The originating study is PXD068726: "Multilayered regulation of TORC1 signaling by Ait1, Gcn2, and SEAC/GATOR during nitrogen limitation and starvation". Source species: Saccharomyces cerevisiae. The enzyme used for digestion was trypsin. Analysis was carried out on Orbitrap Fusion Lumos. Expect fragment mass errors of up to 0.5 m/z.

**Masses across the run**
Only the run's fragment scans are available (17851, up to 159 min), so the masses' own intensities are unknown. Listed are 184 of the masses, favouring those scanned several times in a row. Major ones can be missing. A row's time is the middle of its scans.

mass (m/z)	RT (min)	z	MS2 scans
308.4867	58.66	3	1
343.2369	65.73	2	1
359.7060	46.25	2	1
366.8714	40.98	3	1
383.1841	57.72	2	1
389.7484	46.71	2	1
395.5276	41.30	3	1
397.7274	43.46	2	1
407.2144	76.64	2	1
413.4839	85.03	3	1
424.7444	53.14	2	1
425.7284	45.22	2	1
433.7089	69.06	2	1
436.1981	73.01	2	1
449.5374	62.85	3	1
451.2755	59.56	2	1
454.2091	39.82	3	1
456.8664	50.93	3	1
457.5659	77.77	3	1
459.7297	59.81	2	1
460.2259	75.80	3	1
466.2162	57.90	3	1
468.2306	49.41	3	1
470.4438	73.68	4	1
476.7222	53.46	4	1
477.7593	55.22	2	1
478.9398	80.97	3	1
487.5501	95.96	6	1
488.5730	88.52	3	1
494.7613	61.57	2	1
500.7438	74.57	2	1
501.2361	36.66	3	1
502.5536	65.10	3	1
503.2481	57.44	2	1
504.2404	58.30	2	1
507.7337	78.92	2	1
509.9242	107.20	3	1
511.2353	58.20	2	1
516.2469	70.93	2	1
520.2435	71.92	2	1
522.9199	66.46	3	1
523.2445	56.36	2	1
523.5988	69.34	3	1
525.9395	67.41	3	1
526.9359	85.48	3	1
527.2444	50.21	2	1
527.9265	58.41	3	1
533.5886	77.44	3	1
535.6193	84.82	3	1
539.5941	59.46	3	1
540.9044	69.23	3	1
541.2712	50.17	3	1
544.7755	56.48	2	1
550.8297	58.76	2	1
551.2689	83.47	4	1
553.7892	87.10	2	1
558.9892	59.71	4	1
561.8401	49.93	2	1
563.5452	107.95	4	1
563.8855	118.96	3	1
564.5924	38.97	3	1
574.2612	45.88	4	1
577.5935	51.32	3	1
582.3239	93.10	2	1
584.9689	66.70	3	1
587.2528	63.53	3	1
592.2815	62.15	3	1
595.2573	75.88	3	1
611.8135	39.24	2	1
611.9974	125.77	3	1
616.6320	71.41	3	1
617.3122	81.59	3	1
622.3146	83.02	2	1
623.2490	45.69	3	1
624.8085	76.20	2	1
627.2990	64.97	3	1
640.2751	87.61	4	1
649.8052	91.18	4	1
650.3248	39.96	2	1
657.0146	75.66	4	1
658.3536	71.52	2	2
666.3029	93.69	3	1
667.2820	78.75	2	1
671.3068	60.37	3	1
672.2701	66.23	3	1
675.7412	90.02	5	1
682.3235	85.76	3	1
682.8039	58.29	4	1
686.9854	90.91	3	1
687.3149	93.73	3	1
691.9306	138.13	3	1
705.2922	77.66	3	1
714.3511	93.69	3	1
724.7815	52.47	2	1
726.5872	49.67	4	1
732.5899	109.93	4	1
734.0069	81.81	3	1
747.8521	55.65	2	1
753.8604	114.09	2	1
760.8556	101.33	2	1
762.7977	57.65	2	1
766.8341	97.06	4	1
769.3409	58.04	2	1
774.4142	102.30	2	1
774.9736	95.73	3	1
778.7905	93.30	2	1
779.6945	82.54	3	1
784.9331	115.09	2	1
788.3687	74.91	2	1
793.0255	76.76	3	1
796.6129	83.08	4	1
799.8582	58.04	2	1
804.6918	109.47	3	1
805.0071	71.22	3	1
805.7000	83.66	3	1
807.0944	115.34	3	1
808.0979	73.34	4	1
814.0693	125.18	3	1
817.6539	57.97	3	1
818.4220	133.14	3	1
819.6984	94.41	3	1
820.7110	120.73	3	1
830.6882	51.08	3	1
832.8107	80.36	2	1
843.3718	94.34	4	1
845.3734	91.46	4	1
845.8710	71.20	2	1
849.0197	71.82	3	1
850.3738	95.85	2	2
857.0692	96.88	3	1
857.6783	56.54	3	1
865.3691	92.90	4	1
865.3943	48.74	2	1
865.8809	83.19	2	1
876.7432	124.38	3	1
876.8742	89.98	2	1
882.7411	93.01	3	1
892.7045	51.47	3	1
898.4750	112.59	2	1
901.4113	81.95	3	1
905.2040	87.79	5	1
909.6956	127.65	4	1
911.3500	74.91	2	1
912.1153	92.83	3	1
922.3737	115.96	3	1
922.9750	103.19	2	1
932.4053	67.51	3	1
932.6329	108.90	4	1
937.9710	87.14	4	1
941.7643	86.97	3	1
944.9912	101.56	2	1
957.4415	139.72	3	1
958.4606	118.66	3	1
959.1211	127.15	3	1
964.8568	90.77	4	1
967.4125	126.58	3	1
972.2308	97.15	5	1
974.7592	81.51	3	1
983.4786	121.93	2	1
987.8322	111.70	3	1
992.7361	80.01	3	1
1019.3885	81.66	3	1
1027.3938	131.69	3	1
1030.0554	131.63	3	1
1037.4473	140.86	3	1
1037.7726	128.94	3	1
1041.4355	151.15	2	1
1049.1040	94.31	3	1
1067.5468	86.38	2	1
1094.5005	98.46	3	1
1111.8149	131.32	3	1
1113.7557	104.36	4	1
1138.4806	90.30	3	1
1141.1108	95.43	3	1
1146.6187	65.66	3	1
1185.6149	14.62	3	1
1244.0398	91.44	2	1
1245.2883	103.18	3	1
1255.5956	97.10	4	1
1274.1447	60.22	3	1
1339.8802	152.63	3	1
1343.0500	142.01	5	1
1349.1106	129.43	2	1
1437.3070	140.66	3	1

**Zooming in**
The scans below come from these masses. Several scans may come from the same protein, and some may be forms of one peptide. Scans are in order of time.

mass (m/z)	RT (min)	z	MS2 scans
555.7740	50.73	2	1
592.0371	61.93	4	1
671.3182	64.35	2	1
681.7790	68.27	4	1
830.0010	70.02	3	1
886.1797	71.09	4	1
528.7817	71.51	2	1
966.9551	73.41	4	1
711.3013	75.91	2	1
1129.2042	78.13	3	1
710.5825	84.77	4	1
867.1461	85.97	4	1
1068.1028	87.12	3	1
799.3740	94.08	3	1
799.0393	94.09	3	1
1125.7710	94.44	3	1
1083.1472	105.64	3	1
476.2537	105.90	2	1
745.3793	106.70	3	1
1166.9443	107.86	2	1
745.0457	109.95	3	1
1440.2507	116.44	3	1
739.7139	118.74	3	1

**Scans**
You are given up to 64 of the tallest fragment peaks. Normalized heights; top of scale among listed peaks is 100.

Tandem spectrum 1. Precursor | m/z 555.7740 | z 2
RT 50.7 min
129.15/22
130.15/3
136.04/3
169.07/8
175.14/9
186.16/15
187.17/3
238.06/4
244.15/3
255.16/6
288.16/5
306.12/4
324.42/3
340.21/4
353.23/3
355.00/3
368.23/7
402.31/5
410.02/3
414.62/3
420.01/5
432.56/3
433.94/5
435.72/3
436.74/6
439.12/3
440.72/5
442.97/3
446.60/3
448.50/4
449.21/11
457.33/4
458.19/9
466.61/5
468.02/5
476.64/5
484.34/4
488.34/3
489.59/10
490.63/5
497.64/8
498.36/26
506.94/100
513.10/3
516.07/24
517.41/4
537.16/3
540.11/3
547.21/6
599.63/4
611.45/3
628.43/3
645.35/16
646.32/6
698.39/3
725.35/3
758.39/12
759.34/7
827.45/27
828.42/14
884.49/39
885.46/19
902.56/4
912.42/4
Sequence: KGS[+79.9663]LENNIR
Conf.: confident, 99%
Peak assignments: b2-NH3 = 169.07, y1 = 175.14, b2 = 186.16, b3-H3PO4 = 255.16, y2 = 288.16, b3 = 353.23, b4-H3PO4 = 368.23, y3 = 402.31, b4-NH3 = 449.21, p-H3PO4++ = 506.94, b6-H3PO4 = 611.45, y5 = 645.35, y5 isotope = 646.32, b7-H3PO4 = 725.35, y6 = 758.39, y6 isotope = 759.34, y7-H3PO4 = 827.45, y7-H3PO4 isotope = 828.42, y8-H3PO4 = 884.49, y8-H3PO4 isotope = 885.46

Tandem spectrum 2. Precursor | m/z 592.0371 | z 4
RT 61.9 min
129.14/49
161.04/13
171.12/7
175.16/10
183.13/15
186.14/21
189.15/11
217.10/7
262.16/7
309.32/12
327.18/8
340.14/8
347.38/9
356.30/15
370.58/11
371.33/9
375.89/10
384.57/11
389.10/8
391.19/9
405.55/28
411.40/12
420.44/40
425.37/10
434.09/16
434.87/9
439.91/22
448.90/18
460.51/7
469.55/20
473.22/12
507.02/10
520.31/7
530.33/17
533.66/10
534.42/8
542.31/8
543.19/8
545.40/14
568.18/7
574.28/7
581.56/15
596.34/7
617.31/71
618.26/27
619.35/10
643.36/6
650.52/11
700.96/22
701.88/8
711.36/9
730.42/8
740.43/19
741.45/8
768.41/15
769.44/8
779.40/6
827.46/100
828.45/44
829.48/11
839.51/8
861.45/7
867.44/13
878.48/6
Sequence: RKLS[+79.9663]EDGVTDGDGKPIPESER
Conf.: confident, 98%
Peak assignments: a1 = 129.14, y1 = 175.16, y5++ = 309.32, b6-H3PO4++ = 356.30, y3 = 391.19, y9++ = 507.02, y4 = 520.31, b10-H3PO4++ = 542.31, b5-H3PO4 = 596.34, y5 = 617.31, y5 isotope = 618.26, y12++ = 650.52, y13++ = 700.96, b6-H3PO4 = 711.36, y6 = 730.42, b7-H3PO4 = 768.41, y7 = 827.46, y7 isotope = 828.45, b8-H3PO4 = 867.44

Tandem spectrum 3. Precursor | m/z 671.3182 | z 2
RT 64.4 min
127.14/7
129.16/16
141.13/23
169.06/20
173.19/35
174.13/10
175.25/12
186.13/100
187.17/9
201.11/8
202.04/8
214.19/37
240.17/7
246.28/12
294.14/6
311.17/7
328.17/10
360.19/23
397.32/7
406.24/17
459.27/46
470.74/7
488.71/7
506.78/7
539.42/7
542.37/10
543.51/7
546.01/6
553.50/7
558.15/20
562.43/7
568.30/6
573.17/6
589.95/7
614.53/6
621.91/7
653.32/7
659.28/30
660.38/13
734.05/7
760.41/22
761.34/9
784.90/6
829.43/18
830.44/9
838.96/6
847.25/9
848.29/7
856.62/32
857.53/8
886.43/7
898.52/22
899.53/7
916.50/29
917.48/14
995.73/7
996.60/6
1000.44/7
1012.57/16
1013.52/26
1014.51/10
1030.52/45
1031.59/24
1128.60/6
Sequence: NVNS[+79.9663]STTVVNAR
Conf.: likely, 65%
Lower-ranked matches: NVNSS[+79.9663]TTVVNAR, unlikely, 30%
Peak assignments for the first candidate: y1 = 175.25, a2 = 186.13, b2 = 214.19, y2 = 246.28, b3-NH3 = 311.17, b3 = 328.17, y3 = 360.19, b4-H3PO4 = 397.32, y4 = 459.27, y5 = 558.15, y11++ = 614.53, y6 = 659.28, y6 isotope = 660.38, y7 = 760.41, y7 isotope = 761.34, y8-H2O = 829.43, y8-H2O isotope = 830.44, y8 = 847.25, y9-H3PO4 = 916.50, y9-H3PO4 isotope = 917.48, y10-H3PO4 = 1030.52, y10-H3PO4 isotope = 1031.59, y10 = 1128.60

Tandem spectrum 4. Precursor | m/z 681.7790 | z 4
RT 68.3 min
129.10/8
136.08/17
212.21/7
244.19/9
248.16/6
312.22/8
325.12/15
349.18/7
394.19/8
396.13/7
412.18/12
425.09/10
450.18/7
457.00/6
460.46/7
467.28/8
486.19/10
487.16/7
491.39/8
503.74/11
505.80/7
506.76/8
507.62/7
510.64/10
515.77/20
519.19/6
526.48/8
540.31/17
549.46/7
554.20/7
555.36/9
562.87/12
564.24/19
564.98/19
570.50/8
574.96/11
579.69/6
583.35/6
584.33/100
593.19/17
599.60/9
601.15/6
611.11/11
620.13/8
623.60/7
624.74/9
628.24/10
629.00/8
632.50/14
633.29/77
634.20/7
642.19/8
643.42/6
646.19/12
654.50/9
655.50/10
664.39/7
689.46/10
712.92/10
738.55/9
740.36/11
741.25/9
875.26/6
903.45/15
Sequence: LTDHSGEYFTS[+79.9663]NSTSS[+79.9663]LNHHSSR
Conf.: unlikely, 25%
Lower-ranked matches: LTDHSGEYFTSNS[+79.9663]TSS[+79.9663]LNHHSSR, unlikely, 10%; LTDHSGEYFTSNST[+79.9663]SS[+79.9663]LNHHSSR, unlikely, 10%; LTDHSGEYFTS[+79.9663]NSTS[+79.9663]SLNHHSSR, unlikely, 10%
Peak assignments for the first candidate: imm Y = 136.08, y3 = 349.18, y8-H3PO4++ = 460.46, b4 = 467.28, y4 = 486.19, y9-H3PO4++ = 503.74, b5 = 554.20, b6-H2O = 593.19, b6 or b11-H3PO4++ = 611.11, y13-H3PO4++ = 738.55, b7 = 740.36, b8 = 903.45

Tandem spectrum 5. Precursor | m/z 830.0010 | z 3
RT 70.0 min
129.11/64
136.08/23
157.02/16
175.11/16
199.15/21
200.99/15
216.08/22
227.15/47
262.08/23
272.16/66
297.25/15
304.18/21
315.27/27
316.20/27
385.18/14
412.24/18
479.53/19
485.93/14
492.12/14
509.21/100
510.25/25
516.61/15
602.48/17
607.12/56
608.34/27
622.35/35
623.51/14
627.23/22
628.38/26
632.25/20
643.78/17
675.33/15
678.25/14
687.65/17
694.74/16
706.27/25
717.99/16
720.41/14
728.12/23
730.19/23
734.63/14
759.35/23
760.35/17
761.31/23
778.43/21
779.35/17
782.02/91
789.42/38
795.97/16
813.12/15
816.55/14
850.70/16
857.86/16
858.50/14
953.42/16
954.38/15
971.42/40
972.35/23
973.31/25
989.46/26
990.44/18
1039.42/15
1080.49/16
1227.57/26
Sequence: SDESAHTSSSPEANNSS[+79.9663]LPAS[+79.9663]PR
Conf.: likely, 65%
Lower-ranked matches: SDESAHTSSSPEANNS[+79.9663]SLPAS[+79.9663]PR, unlikely, 30%
Peak assignments for the first candidate: y1-H2O = 157.02, y1 = 175.11, y2 = 272.16, a3 or y5++ = 304.18, y4-H3PO4 = 412.24, y4-H2O = 492.12, y5-H3PO4 = 509.21, y5 = 607.12, y6-H3PO4 = 622.35, y6-H3PO4 isotope = 623.51, b6 = 627.23, b13++ = 643.78, y6 = 720.41, b7 = 728.12, y7-H3PO4 = 789.42, b10-H2O = 971.42, b10-H2O isotope = 972.35, b10 = 989.46

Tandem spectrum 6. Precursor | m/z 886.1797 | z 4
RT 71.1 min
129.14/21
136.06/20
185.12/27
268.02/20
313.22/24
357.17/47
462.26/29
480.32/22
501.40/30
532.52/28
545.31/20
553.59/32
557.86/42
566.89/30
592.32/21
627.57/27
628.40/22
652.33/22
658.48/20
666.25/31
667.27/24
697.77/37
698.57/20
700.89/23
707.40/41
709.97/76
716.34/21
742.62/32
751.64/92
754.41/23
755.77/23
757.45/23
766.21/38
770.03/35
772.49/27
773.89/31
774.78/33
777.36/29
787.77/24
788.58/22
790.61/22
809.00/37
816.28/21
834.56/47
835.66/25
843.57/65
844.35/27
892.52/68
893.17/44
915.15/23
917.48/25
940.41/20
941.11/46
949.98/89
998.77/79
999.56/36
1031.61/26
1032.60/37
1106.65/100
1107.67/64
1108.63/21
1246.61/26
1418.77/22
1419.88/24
Sequence: RSLPSSSTTNTNSNVPDPST[+79.9663]PSKPNLEVNHQR
Conf.: likely, 80%
Lower-ranked matches: RSLPSSSTTNTNSNVPDPS[+79.9663]TPSKPNLEVNHQR, unlikely, 10%
Peak assignments for the first candidate: a1 = 129.14, b3 = 357.17, b11++ = 566.89, y17+++ = 666.25, y12++ = 709.97, y13-H3PO4++ = 751.64, y20+++ = 766.21, b15++ = 773.89, b8 = 816.28, y15++ = 892.52, b9 = 917.48, y16++ = 949.98, y17++ = 998.77, b10 = 1031.61, y9 = 1106.65, y9 isotope = 1107.67, b12 = 1246.61, y12 = 1418.77

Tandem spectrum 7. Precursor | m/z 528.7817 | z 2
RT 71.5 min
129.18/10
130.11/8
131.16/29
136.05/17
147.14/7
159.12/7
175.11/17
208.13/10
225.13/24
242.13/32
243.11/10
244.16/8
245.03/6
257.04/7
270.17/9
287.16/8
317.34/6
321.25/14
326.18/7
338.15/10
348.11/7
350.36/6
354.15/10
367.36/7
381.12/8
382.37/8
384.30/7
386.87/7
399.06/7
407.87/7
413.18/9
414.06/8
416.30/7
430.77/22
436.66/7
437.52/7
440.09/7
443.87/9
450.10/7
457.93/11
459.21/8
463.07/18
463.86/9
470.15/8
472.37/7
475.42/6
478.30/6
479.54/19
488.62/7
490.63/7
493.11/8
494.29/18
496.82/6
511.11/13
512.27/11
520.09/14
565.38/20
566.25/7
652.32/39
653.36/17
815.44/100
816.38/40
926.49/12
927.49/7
Sequence: LQYSAGVYR
Conf.: confident, 99%
Peak assignments: imm Y = 136.05, y1 = 175.11, b2-NH3 = 225.13, b2 = 242.13, y2 = 338.15, y8++ = 472.37, y4 = 494.29, p-H2O++ = 520.09, y5 = 565.38, y5 isotope = 566.25, y6 = 652.32, y6 isotope = 653.36, y7 = 815.44, y7 isotope = 816.38

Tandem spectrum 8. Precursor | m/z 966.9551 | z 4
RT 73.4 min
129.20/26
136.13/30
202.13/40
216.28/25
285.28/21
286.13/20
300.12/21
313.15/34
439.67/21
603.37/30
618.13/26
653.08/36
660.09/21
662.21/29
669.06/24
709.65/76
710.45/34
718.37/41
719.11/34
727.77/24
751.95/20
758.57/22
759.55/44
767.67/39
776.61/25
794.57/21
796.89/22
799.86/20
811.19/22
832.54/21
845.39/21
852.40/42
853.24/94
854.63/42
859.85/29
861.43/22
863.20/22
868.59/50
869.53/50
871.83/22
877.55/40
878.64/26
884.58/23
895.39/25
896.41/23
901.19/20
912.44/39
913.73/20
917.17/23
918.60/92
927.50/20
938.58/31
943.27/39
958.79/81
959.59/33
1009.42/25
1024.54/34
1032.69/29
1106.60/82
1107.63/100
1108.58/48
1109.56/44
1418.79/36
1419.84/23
Sequence: S[+79.9663]RRS[+79.9663]LPSSSTTNTNSNVPDPSTPSKPNLEVNHQR
Conf.: unlikely, 20%
Lower-ranked matches: S[+79.9663]RRSLPSSS[+79.9663]TTNTNSNVPDPSTPSKPNLEVNHQR, unlikely, 5%; S[+79.9663]RRSLPSS[+79.9663]STTNTNSNVPDPSTPSKPNLEVNHQR, unlikely, 5%; S[+79.9663]RRSLPS[+79.9663]SSTTNTNSNVPDPSTPSKPNLEVNHQR, unlikely, 5%
Peak assignments for the first candidate: y2-H2O = 285.28, y10++ or b17-H3PO4+++ = 618.13, y5 = 653.08, b5-H3PO4 = 662.21, b12-H3PO4++ = 669.06, b14-H3PO4++ = 776.61, y22+++ = 811.19, b24-H3PO4+++ = 845.39, y7 = 895.39, b7-NH3 = 927.50, y17++ = 958.79, y8 = 1009.42, b19-H3PO4++ = 1032.69, y9 = 1106.60, y12 = 1418.79, y12 isotope = 1419.84

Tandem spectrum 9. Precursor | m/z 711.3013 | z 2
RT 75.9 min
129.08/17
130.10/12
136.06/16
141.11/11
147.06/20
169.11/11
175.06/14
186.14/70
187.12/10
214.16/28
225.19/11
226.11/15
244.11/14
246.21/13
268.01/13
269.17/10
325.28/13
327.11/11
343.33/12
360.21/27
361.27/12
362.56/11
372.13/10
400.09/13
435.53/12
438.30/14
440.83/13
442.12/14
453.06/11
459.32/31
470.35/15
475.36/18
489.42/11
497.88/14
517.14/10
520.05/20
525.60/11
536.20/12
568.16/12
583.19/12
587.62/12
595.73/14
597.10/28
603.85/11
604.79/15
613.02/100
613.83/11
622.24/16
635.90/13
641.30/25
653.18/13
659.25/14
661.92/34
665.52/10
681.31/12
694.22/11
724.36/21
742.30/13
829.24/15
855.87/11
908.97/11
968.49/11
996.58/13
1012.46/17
Sequence: NVNS[+79.9663]ST[+79.9663]TVVNAR
Conf.: unlikely, 30%
Lower-ranked matches: NVNS[+79.9663]STT[+79.9663]VVNAR, unlikely, 25%; NVNS[+79.9663]S[+79.9663]TTVVNAR, unlikely, 20%; NVNSS[+79.9663]T[+79.9663]TVVNAR, unlikely, 15%
Peak assignments for the first candidate: y1 = 175.06, a2 = 186.14, b2 = 214.16, y2 = 246.21, y3 = 360.21, y4 = 459.32, y10++ = 604.79, y6 = 659.25, p-H3PO4++ = 661.92, y7-H3PO4 = 742.30, y9-H3PO4 = 996.58

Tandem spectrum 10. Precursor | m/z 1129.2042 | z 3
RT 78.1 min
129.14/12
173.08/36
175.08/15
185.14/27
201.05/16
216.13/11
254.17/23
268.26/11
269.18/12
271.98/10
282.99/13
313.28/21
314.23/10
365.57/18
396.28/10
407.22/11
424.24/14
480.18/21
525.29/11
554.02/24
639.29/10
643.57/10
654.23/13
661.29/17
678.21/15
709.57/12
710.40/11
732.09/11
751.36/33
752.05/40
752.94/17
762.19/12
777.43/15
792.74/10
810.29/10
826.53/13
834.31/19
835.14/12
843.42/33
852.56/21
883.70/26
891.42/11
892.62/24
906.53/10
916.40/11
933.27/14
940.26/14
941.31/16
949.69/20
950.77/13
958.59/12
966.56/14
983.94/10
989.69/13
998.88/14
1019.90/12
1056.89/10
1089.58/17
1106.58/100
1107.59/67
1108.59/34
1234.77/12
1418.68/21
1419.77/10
Sequence: SLPS[+79.9663]SSTTNTNSNVPDPSTPSKPNLEVNHQR
Conf.: unlikely, 25%
Lower-ranked matches: SLPSS[+79.9663]STTNTNSNVPDPSTPSKPNLEVNHQR, unlikely, 20%; SLPSSS[+79.9663]TTNTNSNVPDPSTPSKPNLEVNHQR, unlikely, 15%; S[+79.9663]LPSSSTTNTNSNVPDPSTPSKPNLEVNHQR, unlikely, 10%
Peak assignments for the first candidate: a2 = 173.08, y1 = 175.08, b2 = 201.05, b6 or y17+++ = 639.29, y11++ = 661.29, y21+++ = 777.43, b16-H3PO4++ = 792.74, y15++ = 852.56, y25+++ = 916.40, y17++ = 958.59, b20-H3PO4++ = 983.94, y9 = 1106.58, y9 isotope = 1107.59, y12 = 1418.68, y12 isotope = 1419.77

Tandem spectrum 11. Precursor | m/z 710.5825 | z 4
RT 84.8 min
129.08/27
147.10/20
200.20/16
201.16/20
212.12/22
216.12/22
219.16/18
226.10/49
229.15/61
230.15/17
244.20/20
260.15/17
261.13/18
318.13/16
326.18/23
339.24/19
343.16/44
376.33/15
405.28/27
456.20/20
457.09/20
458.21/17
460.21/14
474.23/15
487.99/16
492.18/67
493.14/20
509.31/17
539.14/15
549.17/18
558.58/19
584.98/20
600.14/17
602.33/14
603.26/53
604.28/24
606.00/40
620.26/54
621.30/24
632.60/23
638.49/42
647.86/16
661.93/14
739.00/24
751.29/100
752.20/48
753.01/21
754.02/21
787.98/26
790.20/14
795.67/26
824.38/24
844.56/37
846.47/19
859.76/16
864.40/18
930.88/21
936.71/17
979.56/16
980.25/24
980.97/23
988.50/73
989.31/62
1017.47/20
Sequence: NNNITDSKKDPNEEFNDIMQSSGNK
Conf.: confident, 99%
Peak assignments: y1-H2O = 129.08, y1 = 147.10, a2 = 201.16, b2-NH3 = 212.12, b2 = 229.15, y2 = 261.13, y3 = 318.13, b3-NH3 = 326.18, b3 = 343.16, y7++ = 376.33, y4 = 405.28, b4 = 456.20, y5-H2O = 474.23, y5 = 492.18, y5 isotope = 493.14, y6-H2O = 602.33, y6 = 620.26, y6 isotope = 621.30, y7 = 751.29, y7 isotope = 752.20, y21+++ = 795.67, y8-H2O or y15-H2O++ = 846.47, y8 = 864.40, b16++ = 930.88, y9 or b17-H2O++ = 979.56, b17++ = 988.50

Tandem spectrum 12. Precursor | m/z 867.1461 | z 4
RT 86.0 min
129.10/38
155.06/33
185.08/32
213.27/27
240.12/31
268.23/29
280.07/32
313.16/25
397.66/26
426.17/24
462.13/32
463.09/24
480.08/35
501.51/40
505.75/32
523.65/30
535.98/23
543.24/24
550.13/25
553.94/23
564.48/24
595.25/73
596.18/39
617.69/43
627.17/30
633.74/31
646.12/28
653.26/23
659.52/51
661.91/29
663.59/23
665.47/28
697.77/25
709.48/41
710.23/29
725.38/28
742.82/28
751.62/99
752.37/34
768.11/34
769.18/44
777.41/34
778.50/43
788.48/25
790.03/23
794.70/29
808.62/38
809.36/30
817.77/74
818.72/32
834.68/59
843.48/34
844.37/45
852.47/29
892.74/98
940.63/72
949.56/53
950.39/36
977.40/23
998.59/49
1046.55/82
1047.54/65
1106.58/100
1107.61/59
Sequence: S[+79.9663]LPSSSTTNTNSNVPDPST[+79.9663]PSKPNLEVNHQR
Conf.: unlikely, 15%
Lower-ranked matches: SLPS[+79.9663]SSTTNTNSNVPDPST[+79.9663]PSKPNLEVNHQR, unlikely, 15%; SLPSSS[+79.9663]TTNTNSNVPDPST[+79.9663]PSKPNLEVNHQR, unlikely, 10%; SLPSS[+79.9663]STTNTNSNVPDPST[+79.9663]PSKPNLEVNHQR, unlikely, 10%
Peak assignments for the first candidate: b3-H3PO4 = 280.07, y9++ = 553.94, y5 = 653.26, y12++ = 710.23, y15++ = 892.74, y17++ = 998.59, y9 = 1106.58, y9 isotope = 1107.61

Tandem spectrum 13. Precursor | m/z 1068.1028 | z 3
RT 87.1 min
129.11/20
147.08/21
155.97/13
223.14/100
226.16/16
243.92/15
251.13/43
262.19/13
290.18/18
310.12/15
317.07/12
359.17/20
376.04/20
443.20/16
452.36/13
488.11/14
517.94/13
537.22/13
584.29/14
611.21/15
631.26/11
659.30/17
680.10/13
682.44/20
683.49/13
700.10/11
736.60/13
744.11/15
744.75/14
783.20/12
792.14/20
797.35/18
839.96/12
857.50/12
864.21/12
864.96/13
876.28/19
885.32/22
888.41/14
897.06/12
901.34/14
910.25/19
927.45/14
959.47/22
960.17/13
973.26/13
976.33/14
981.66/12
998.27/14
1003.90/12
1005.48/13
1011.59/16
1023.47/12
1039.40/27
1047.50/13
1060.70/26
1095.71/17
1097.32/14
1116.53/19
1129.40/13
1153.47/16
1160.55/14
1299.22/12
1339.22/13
Sequence: HISNDDDIENSS[+79.9663]QLS[+79.9663]NIHASM[+15.9949]ENVNDK
Conf.: possible, 50%
Lower-ranked matches: HISNDDDIENS[+79.9663]SQLS[+79.9663]NIHASM[+15.9949]ENVNDK, unlikely, 20%; HISNDDDIENS[+79.9663]S[+79.9663]QLSNIHASM[+15.9949]ENVNDK, unlikely, 15%
Peak assignments for the first candidate: y1-H2O = 129.11, y1 = 147.08, a2 = 223.14, b2 = 251.13, y2 = 262.19, a3 = 310.12, y3-NH3 = 359.17, y3 = 376.04, b7 = 797.35, b8 or b23+++ = 910.25, y9 = 1023.47, b9 = 1039.40, b10 = 1153.47, y10 or b20-H2O++ = 1160.55

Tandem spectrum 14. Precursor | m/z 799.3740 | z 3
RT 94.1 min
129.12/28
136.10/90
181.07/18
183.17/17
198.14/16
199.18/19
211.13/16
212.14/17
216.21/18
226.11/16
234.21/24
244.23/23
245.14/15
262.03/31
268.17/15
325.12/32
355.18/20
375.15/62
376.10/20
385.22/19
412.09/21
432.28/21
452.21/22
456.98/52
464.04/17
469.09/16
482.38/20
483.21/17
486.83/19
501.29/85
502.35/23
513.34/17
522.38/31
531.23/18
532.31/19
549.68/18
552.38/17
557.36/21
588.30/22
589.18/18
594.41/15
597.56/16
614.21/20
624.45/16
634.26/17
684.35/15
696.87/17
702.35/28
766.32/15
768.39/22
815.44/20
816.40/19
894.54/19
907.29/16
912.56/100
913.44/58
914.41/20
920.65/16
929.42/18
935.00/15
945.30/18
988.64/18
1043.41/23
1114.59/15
Sequence: KSSFGSDGNT[+79.9663]AYSTPLNSPGLSK picked at isotope +1
Conf.: unlikely, 30%
Lower-ranked matches: KSS[+79.9663]FGSDGNTAYSTPLNSPGLSK picked at isotope +1, unlikely, 20%; KSSFGS[+79.9663]DGNTAYSTPLNSPGLSK picked at isotope +1, unlikely, 15%; KS[+79.9663]SFGSDGNTAYSTPLNSPGLSK picked at isotope +1, unlikely, 15%
Peak assignments for the first candidate: y1-H2O = 129.12, imm Y = 136.10, b2-H2O = 198.14, b2 or y2-H2O = 216.21, y2 = 234.21, b7++ = 355.18, y9++ = 456.98, b10-H3PO4++ = 482.38, y5 = 501.29, y5 isotope = 502.35, b10++ = 531.23, y6 = 588.30, b6 = 594.41, y7-H2O = 684.35, y7 = 702.35, b8 = 766.32, y8 = 815.44, y9-H2O = 894.54, y9 = 912.56, y9 isotope = 913.44, b10-H2O = 1043.41

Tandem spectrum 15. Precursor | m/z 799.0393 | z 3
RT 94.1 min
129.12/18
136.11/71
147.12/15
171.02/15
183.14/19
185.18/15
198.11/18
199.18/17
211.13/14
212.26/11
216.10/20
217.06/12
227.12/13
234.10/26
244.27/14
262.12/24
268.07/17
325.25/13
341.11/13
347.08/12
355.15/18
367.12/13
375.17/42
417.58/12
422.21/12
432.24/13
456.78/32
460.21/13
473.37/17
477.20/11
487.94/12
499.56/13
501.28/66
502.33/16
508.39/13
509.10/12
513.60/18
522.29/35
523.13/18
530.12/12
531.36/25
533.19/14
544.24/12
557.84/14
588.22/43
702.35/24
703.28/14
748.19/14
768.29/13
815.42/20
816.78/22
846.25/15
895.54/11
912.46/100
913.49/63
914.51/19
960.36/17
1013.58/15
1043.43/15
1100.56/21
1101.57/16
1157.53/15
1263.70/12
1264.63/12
Sequence: KS[+79.9663]SFGSDGNTAYSTPLNSPGLSK
Conf.: likely, 70%
Lower-ranked matches: KSS[+79.9663]FGSDGNTAYSTPLNSPGLSK, unlikely, 25%
Peak assignments for the first candidate: imm Y = 136.11, y1 = 147.12, b2-H3PO4 = 198.11, y2-H2O = 216.10, y2 = 234.10, a2 = 268.07, y3 = 347.08, a3 = 355.15, y9++ = 456.78, y5 = 501.28, y5 isotope = 502.33, b4 = 530.12, b10++ = 531.36, b11-H2O++ = 557.84, y6 = 588.22, y7 = 702.35, y7 isotope = 703.28, y8 = 815.42, b8 = 846.25, b17-H2O++ or y9-NH3 = 895.54, y9 = 912.46, y9 isotope = 913.49, b9 = 960.36, y10 = 1013.58, b10-H2O = 1043.43, y11 = 1100.56, y11 isotope = 1101.57, y12 = 1263.70

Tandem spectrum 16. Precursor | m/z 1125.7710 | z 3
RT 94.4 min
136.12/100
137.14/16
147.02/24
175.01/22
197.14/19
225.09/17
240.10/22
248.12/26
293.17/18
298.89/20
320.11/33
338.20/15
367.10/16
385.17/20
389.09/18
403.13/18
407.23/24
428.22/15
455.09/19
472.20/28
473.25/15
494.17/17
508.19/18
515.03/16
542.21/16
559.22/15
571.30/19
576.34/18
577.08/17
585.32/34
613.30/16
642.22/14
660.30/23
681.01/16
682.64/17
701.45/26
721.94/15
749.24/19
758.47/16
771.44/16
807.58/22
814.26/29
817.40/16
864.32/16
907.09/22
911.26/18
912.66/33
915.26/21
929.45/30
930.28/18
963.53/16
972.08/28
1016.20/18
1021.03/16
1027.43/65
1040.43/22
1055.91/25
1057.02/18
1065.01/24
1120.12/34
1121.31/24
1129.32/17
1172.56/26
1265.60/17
Sequence: SSYSSTYY[+79.9663]ENALT[+79.9663]DDDNDDKDNDISHTK picked at isotope +2
Conf.: unlikely, 20%
Lower-ranked matches: SSYSS[+79.9663]TYYENALT[+79.9663]DDDNDDKDNDISHTK picked at isotope +2, unlikely, 15%; SSYS[+79.9663]STYYENALT[+79.9663]DDDNDDKDNDISHTK picked at isotope +2, unlikely, 15%; SSYSSTY[+79.9663]YENALT[+79.9663]DDDNDDKDNDISHTK picked at isotope +2, unlikely, 15%
Peak assignments for the first candidate: imm Y = 136.12, y1 or a2 = 147.02, b2 = 175.01, y2 = 248.12, y5++ = 293.17, b3-H2O = 320.11, b3 = 338.20, y3 = 385.17, y4 = 472.20, b5-H2O = 494.17, y5 = 585.32, b6 = 613.30, y12++ = 701.45, y7 or b13++ = 814.26, y8 or b15++ = 929.45, y17-H3PO4++ = 972.08, y17++ = 1021.03, y9-NH3 = 1040.43, y10 = 1172.56

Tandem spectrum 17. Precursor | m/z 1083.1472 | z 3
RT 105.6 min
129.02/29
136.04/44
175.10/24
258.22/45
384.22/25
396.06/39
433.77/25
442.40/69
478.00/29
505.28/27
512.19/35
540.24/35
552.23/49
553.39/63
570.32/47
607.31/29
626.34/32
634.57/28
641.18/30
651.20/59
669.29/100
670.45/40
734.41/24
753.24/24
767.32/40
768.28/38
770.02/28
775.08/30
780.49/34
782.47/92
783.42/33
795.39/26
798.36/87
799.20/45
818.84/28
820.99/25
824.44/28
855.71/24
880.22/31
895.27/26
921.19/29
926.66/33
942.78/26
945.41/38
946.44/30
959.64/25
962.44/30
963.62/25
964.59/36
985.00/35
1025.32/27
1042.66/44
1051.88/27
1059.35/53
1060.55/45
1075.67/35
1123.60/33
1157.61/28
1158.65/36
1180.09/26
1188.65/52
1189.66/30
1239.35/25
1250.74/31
Sequence: SDVTHEEPNNGSYSSNNQENYLVQALT[+79.9663]R picked at isotope +1
Conf.: probable, 95%
Peak assignments: imm Y = 136.04, y1 = 175.10, y2-H3PO4 = 258.22, y6++ = 384.22, b9++ = 505.28, y4 or b5 = 540.24, y5-H3PO4 = 570.32, b12++ = 634.57, b6 = 669.29, b6 isotope = 670.45, y6 = 767.32, y7-H3PO4 = 782.47, y7-H3PO4 isotope = 783.42, b7 = 798.36, b7 isotope = 799.20, b8 = 895.27, b10 = 1123.60, y9 = 1157.61, y10-H3PO4 = 1188.65, y10-H3PO4 isotope = 1189.66

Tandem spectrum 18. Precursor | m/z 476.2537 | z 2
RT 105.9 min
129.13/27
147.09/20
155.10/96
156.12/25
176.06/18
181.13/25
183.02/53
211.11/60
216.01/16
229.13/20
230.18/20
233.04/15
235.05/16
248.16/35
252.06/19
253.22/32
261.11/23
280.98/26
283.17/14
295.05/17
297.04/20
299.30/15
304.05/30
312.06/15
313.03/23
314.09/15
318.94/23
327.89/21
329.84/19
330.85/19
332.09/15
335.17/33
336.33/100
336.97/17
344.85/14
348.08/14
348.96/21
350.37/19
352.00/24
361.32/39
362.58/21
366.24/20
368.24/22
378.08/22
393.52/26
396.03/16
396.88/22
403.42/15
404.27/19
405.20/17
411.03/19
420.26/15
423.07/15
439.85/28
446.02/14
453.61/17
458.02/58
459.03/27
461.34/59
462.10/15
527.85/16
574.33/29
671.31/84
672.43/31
Sequence: S[+79.9663]IPLLSNK
Conf.: confident, 99%
Peak assignments: y1 = 147.09, b2-H3PO4 = 183.02, a2 = 253.22, y2 = 261.11, b2 = 280.98, y6++ = 336.33, y3 = 348.08, b3 = 378.08, y4 = 461.34, y5 = 574.33, y6 = 671.31, y6 isotope = 672.43

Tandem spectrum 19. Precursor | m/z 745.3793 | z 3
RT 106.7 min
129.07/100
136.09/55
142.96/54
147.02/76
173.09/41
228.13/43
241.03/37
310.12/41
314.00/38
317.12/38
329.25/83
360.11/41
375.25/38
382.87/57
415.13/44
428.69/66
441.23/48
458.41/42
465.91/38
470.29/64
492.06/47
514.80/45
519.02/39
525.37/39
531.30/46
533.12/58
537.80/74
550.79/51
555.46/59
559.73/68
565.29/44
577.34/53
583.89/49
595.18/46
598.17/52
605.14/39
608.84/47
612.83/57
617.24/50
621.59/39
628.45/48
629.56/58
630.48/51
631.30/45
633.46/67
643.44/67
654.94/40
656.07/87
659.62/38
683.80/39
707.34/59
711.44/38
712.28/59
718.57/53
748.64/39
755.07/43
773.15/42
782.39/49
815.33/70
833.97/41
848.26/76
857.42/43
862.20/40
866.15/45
Sequence: AAADLPPSM[+15.9949]IQMEPKS[+79.9663]PILK picked at isotope +1
Conf.: unlikely, 25%
Lower-ranked matches: AAADLPPSMIQM[+15.9949]EPKS[+79.9663]PILK picked at isotope +1, unlikely, 25%
Peak assignments for the first candidate: b2 = 142.96, y1 = 147.02, y4 = 470.29, p-H3PO4+++ = 712.28, y14++ = 848.26

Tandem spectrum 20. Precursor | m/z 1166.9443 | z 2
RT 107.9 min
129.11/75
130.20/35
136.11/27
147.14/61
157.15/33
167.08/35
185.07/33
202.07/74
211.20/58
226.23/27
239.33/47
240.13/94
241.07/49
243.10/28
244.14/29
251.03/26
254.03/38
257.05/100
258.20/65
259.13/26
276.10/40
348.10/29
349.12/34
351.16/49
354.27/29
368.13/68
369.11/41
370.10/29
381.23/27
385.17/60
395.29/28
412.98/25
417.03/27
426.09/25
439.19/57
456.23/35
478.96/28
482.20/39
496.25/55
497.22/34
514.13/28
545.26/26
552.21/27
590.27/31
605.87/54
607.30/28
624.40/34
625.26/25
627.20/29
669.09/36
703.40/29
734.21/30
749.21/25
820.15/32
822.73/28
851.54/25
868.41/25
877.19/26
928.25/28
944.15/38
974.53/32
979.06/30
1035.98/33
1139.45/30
Sequence: DYS[+79.9663]PSSDAC[+57.0215]LEC[+57.0215]SNDLYEK
Conf.: likely, 65%
Lower-ranked matches: DYSPSS[+79.9663]DAC[+57.0215]LEC[+57.0215]SNDLYEK, unlikely, 10%; DYSPS[+79.9663]SDAC[+57.0215]LEC[+57.0215]SNDLYEK, unlikely, 5%; DYSPSSDAC[+57.0215]LEC[+57.0215]S[+79.9663]NDLYEK, unlikely, 5%
Peak assignments for the first candidate: y1-H2O = 129.11, imm Y = 136.11, y1 = 147.14, a2 = 251.03, y2 = 276.10, b3-H3PO4 = 348.10, y3 = 439.19, y4 = 552.21, b7-H3PO4 = 734.21, y7 = 868.41, y17-H3PO4++ = 979.06, y9-H2O = 1139.45

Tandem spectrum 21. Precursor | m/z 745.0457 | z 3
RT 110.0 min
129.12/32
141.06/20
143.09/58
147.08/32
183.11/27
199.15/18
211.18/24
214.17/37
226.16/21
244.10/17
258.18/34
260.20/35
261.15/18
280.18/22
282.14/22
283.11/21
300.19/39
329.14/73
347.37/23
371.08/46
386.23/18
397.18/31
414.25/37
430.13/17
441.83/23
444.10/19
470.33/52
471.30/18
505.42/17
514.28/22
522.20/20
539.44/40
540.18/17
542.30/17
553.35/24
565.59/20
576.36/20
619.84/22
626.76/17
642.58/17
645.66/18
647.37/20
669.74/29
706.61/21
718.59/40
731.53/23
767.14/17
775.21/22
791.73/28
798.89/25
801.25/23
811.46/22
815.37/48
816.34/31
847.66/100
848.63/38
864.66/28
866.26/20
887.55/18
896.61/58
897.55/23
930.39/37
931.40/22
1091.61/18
Sequence: AAADLPPSM[+15.9949]IQMEPKS[+79.9663]PILK
Conf.: probable, 95%
Peak assignments: y1-H2O = 129.12, b2 = 143.09, y1 = 147.08, b3 = 214.17, y2 = 260.20, b4 = 329.14, y4 = 470.33, y4 isotope = 471.30, b6 or y5-H3PO4 = 539.44, b15++ or y14-H3PO4++ = 798.89, y15-H3PO4++ or y14++ = 847.66, y15-H2O++ = 887.55, y15++ = 896.61

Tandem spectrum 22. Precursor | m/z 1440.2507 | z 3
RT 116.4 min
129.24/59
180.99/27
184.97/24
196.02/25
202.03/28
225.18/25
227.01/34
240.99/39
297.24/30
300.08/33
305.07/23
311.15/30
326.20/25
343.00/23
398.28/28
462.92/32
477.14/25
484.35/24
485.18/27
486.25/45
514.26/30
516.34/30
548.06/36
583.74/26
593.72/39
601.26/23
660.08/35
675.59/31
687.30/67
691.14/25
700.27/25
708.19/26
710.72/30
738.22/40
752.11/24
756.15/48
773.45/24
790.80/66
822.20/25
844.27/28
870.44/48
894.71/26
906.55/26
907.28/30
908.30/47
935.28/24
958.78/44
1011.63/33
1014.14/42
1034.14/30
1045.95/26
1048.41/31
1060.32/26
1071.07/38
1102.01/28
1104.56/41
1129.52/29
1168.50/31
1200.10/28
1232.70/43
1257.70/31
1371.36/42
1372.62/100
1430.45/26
Sequence: unidentified

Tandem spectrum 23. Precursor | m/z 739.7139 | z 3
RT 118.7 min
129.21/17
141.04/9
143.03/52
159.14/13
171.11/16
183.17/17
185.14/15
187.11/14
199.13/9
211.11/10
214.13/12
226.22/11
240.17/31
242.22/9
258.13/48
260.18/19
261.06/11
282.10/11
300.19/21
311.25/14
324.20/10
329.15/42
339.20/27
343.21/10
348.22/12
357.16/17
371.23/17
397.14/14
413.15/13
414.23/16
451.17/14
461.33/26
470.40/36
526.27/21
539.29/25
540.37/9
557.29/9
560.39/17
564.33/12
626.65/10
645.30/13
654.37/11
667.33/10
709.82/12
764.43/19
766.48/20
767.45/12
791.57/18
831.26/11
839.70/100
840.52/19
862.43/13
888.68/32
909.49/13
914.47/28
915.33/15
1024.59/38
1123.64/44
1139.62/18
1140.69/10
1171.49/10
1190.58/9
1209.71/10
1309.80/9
Compared with scan 21, this peptide measures about 16.00 Da lighter. The peaks in common include scan 21's b2, b3, b4, y2 and y4. Moved by the same mass, divided by the ion's charge: scan 21's y15++ to 888.68.
Sequence: AAADLPPSMIQMEPKS[+79.9663]PILK
Conf.: confident, 99%
Peak assignments: b2 = 143.03, y3++ = 187.11, b3 = 214.13, y2-H2O = 242.22, y2 = 260.18, b4 = 329.15, a5 = 414.23, y4 = 470.40, b6 = 539.29, b6 isotope = 540.37, y7-H3PO4 = 764.43, y13++ = 791.57, y15-H3PO4++ or y14++ = 839.70, y7 = 862.43, y15++ = 888.68, y9-H3PO4 or y19-H3PO4++ = 1024.59

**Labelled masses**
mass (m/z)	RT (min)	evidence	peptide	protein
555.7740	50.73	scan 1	KGS[+79.9663]LENNIR	RPL10
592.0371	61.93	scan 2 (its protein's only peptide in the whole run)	RKLS[+79.9663]EDGVTDGDGKPIPESER	RSC3 (rests on one peptide)
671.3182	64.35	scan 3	NVNS[+79.9663]STTVVNAR (site uncertain)	RAS2
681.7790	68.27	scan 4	LTDHSGEYFTS[+79.9663]NSTSS[+79.9663]LNHHSSR (only a guess)	PPZ1, if the peptide is right
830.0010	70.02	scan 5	SDESAHTSSSPEANNSS[+79.9663]LPAS[+79.9663]PR (site uncertain)	VTC5
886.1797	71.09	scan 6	RSLPSSSTTNTNSNVPDPST[+79.9663]PSKPNLEVNHQR (site uncertain)	PPZ1
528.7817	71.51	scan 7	LQYSAGVYR	URA3
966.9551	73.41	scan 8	S[+79.9663]RRS[+79.9663]LPSSSTTNTNSNVPDPSTPSKPNLEVNHQR (only a guess)	PPZ1, if the peptide is right
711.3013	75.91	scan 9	NVNS[+79.9663]ST[+79.9663]TVVNAR (site uncertain)	RAS2
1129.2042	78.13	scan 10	SLPS[+79.9663]SSTTNTNSNVPDPSTPSKPNLEVNHQR (only a guess)	PPZ1, if the peptide is right
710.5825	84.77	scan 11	NNNITDSKKDPNEEFNDIMQSSGNK	PPZ1
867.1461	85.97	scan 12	S[+79.9663]LPSSSTTNTNSNVPDPST[+79.9663]PSKPNLEVNHQR (only a guess)	PPZ1, if the peptide is right
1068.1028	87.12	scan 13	HISNDDDIENSS[+79.9663]QLS[+79.9663]NIHASM[+15.9949]ENVNDK (site uncertain)	PPZ1
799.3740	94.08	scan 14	KSSFGSDGNT[+79.9663]AYSTPLNSPGLSK picked at isotope +1 (only a guess)	PPZ1, if the peptide is right
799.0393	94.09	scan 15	KS[+79.9663]SFGSDGNTAYSTPLNSPGLSK (site uncertain)	PPZ1
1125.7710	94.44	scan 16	SSYSSTYY[+79.9663]ENALT[+79.9663]DDDNDDKDNDISHTK picked at isotope +2 (only a guess)	PPZ1, if the peptide is right
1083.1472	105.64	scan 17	SDVTHEEPNNGSYSSNNQENYLVQALT[+79.9663]R picked at isotope +1	PPZ1
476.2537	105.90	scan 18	S[+79.9663]IPLLSNK	VTC5
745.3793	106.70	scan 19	AAADLPPSM[+15.9949]IQMEPKS[+79.9663]PILK picked at isotope +1 (only a guess)	PPZ1, if the peptide is right
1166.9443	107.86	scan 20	DYS[+79.9663]PSSDAC[+57.0215]LEC[+57.0215]SNDLYEK (site uncertain)	SPC42
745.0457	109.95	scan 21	AAADLPPSM[+15.9949]IQMEPKS[+79.9663]PILK	PPZ1
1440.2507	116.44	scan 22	unknown	-
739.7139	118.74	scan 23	AAADLPPSMIQMEPKS[+79.9663]PILK	PPZ1

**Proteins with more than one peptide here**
- Scans 5 and 18: 2 peptides of Vacuole transporter chaperone complex subunit 5 (VTC5, P38966). These scans cover residues 218-248 of its 869 residues.
- Scans 6, 11, 13, 15, 17, 21 and 23: 6 peptides of Serine/threonine-protein phosphatase PP-Z1 (PPZ1, P26570). These scans cover residues 48-79, 127-146, 209-236, 248-270 and 300-351 of its 692 residues. Scans 4, 8, 10, 12, 14, 16 and 19 may belong here too.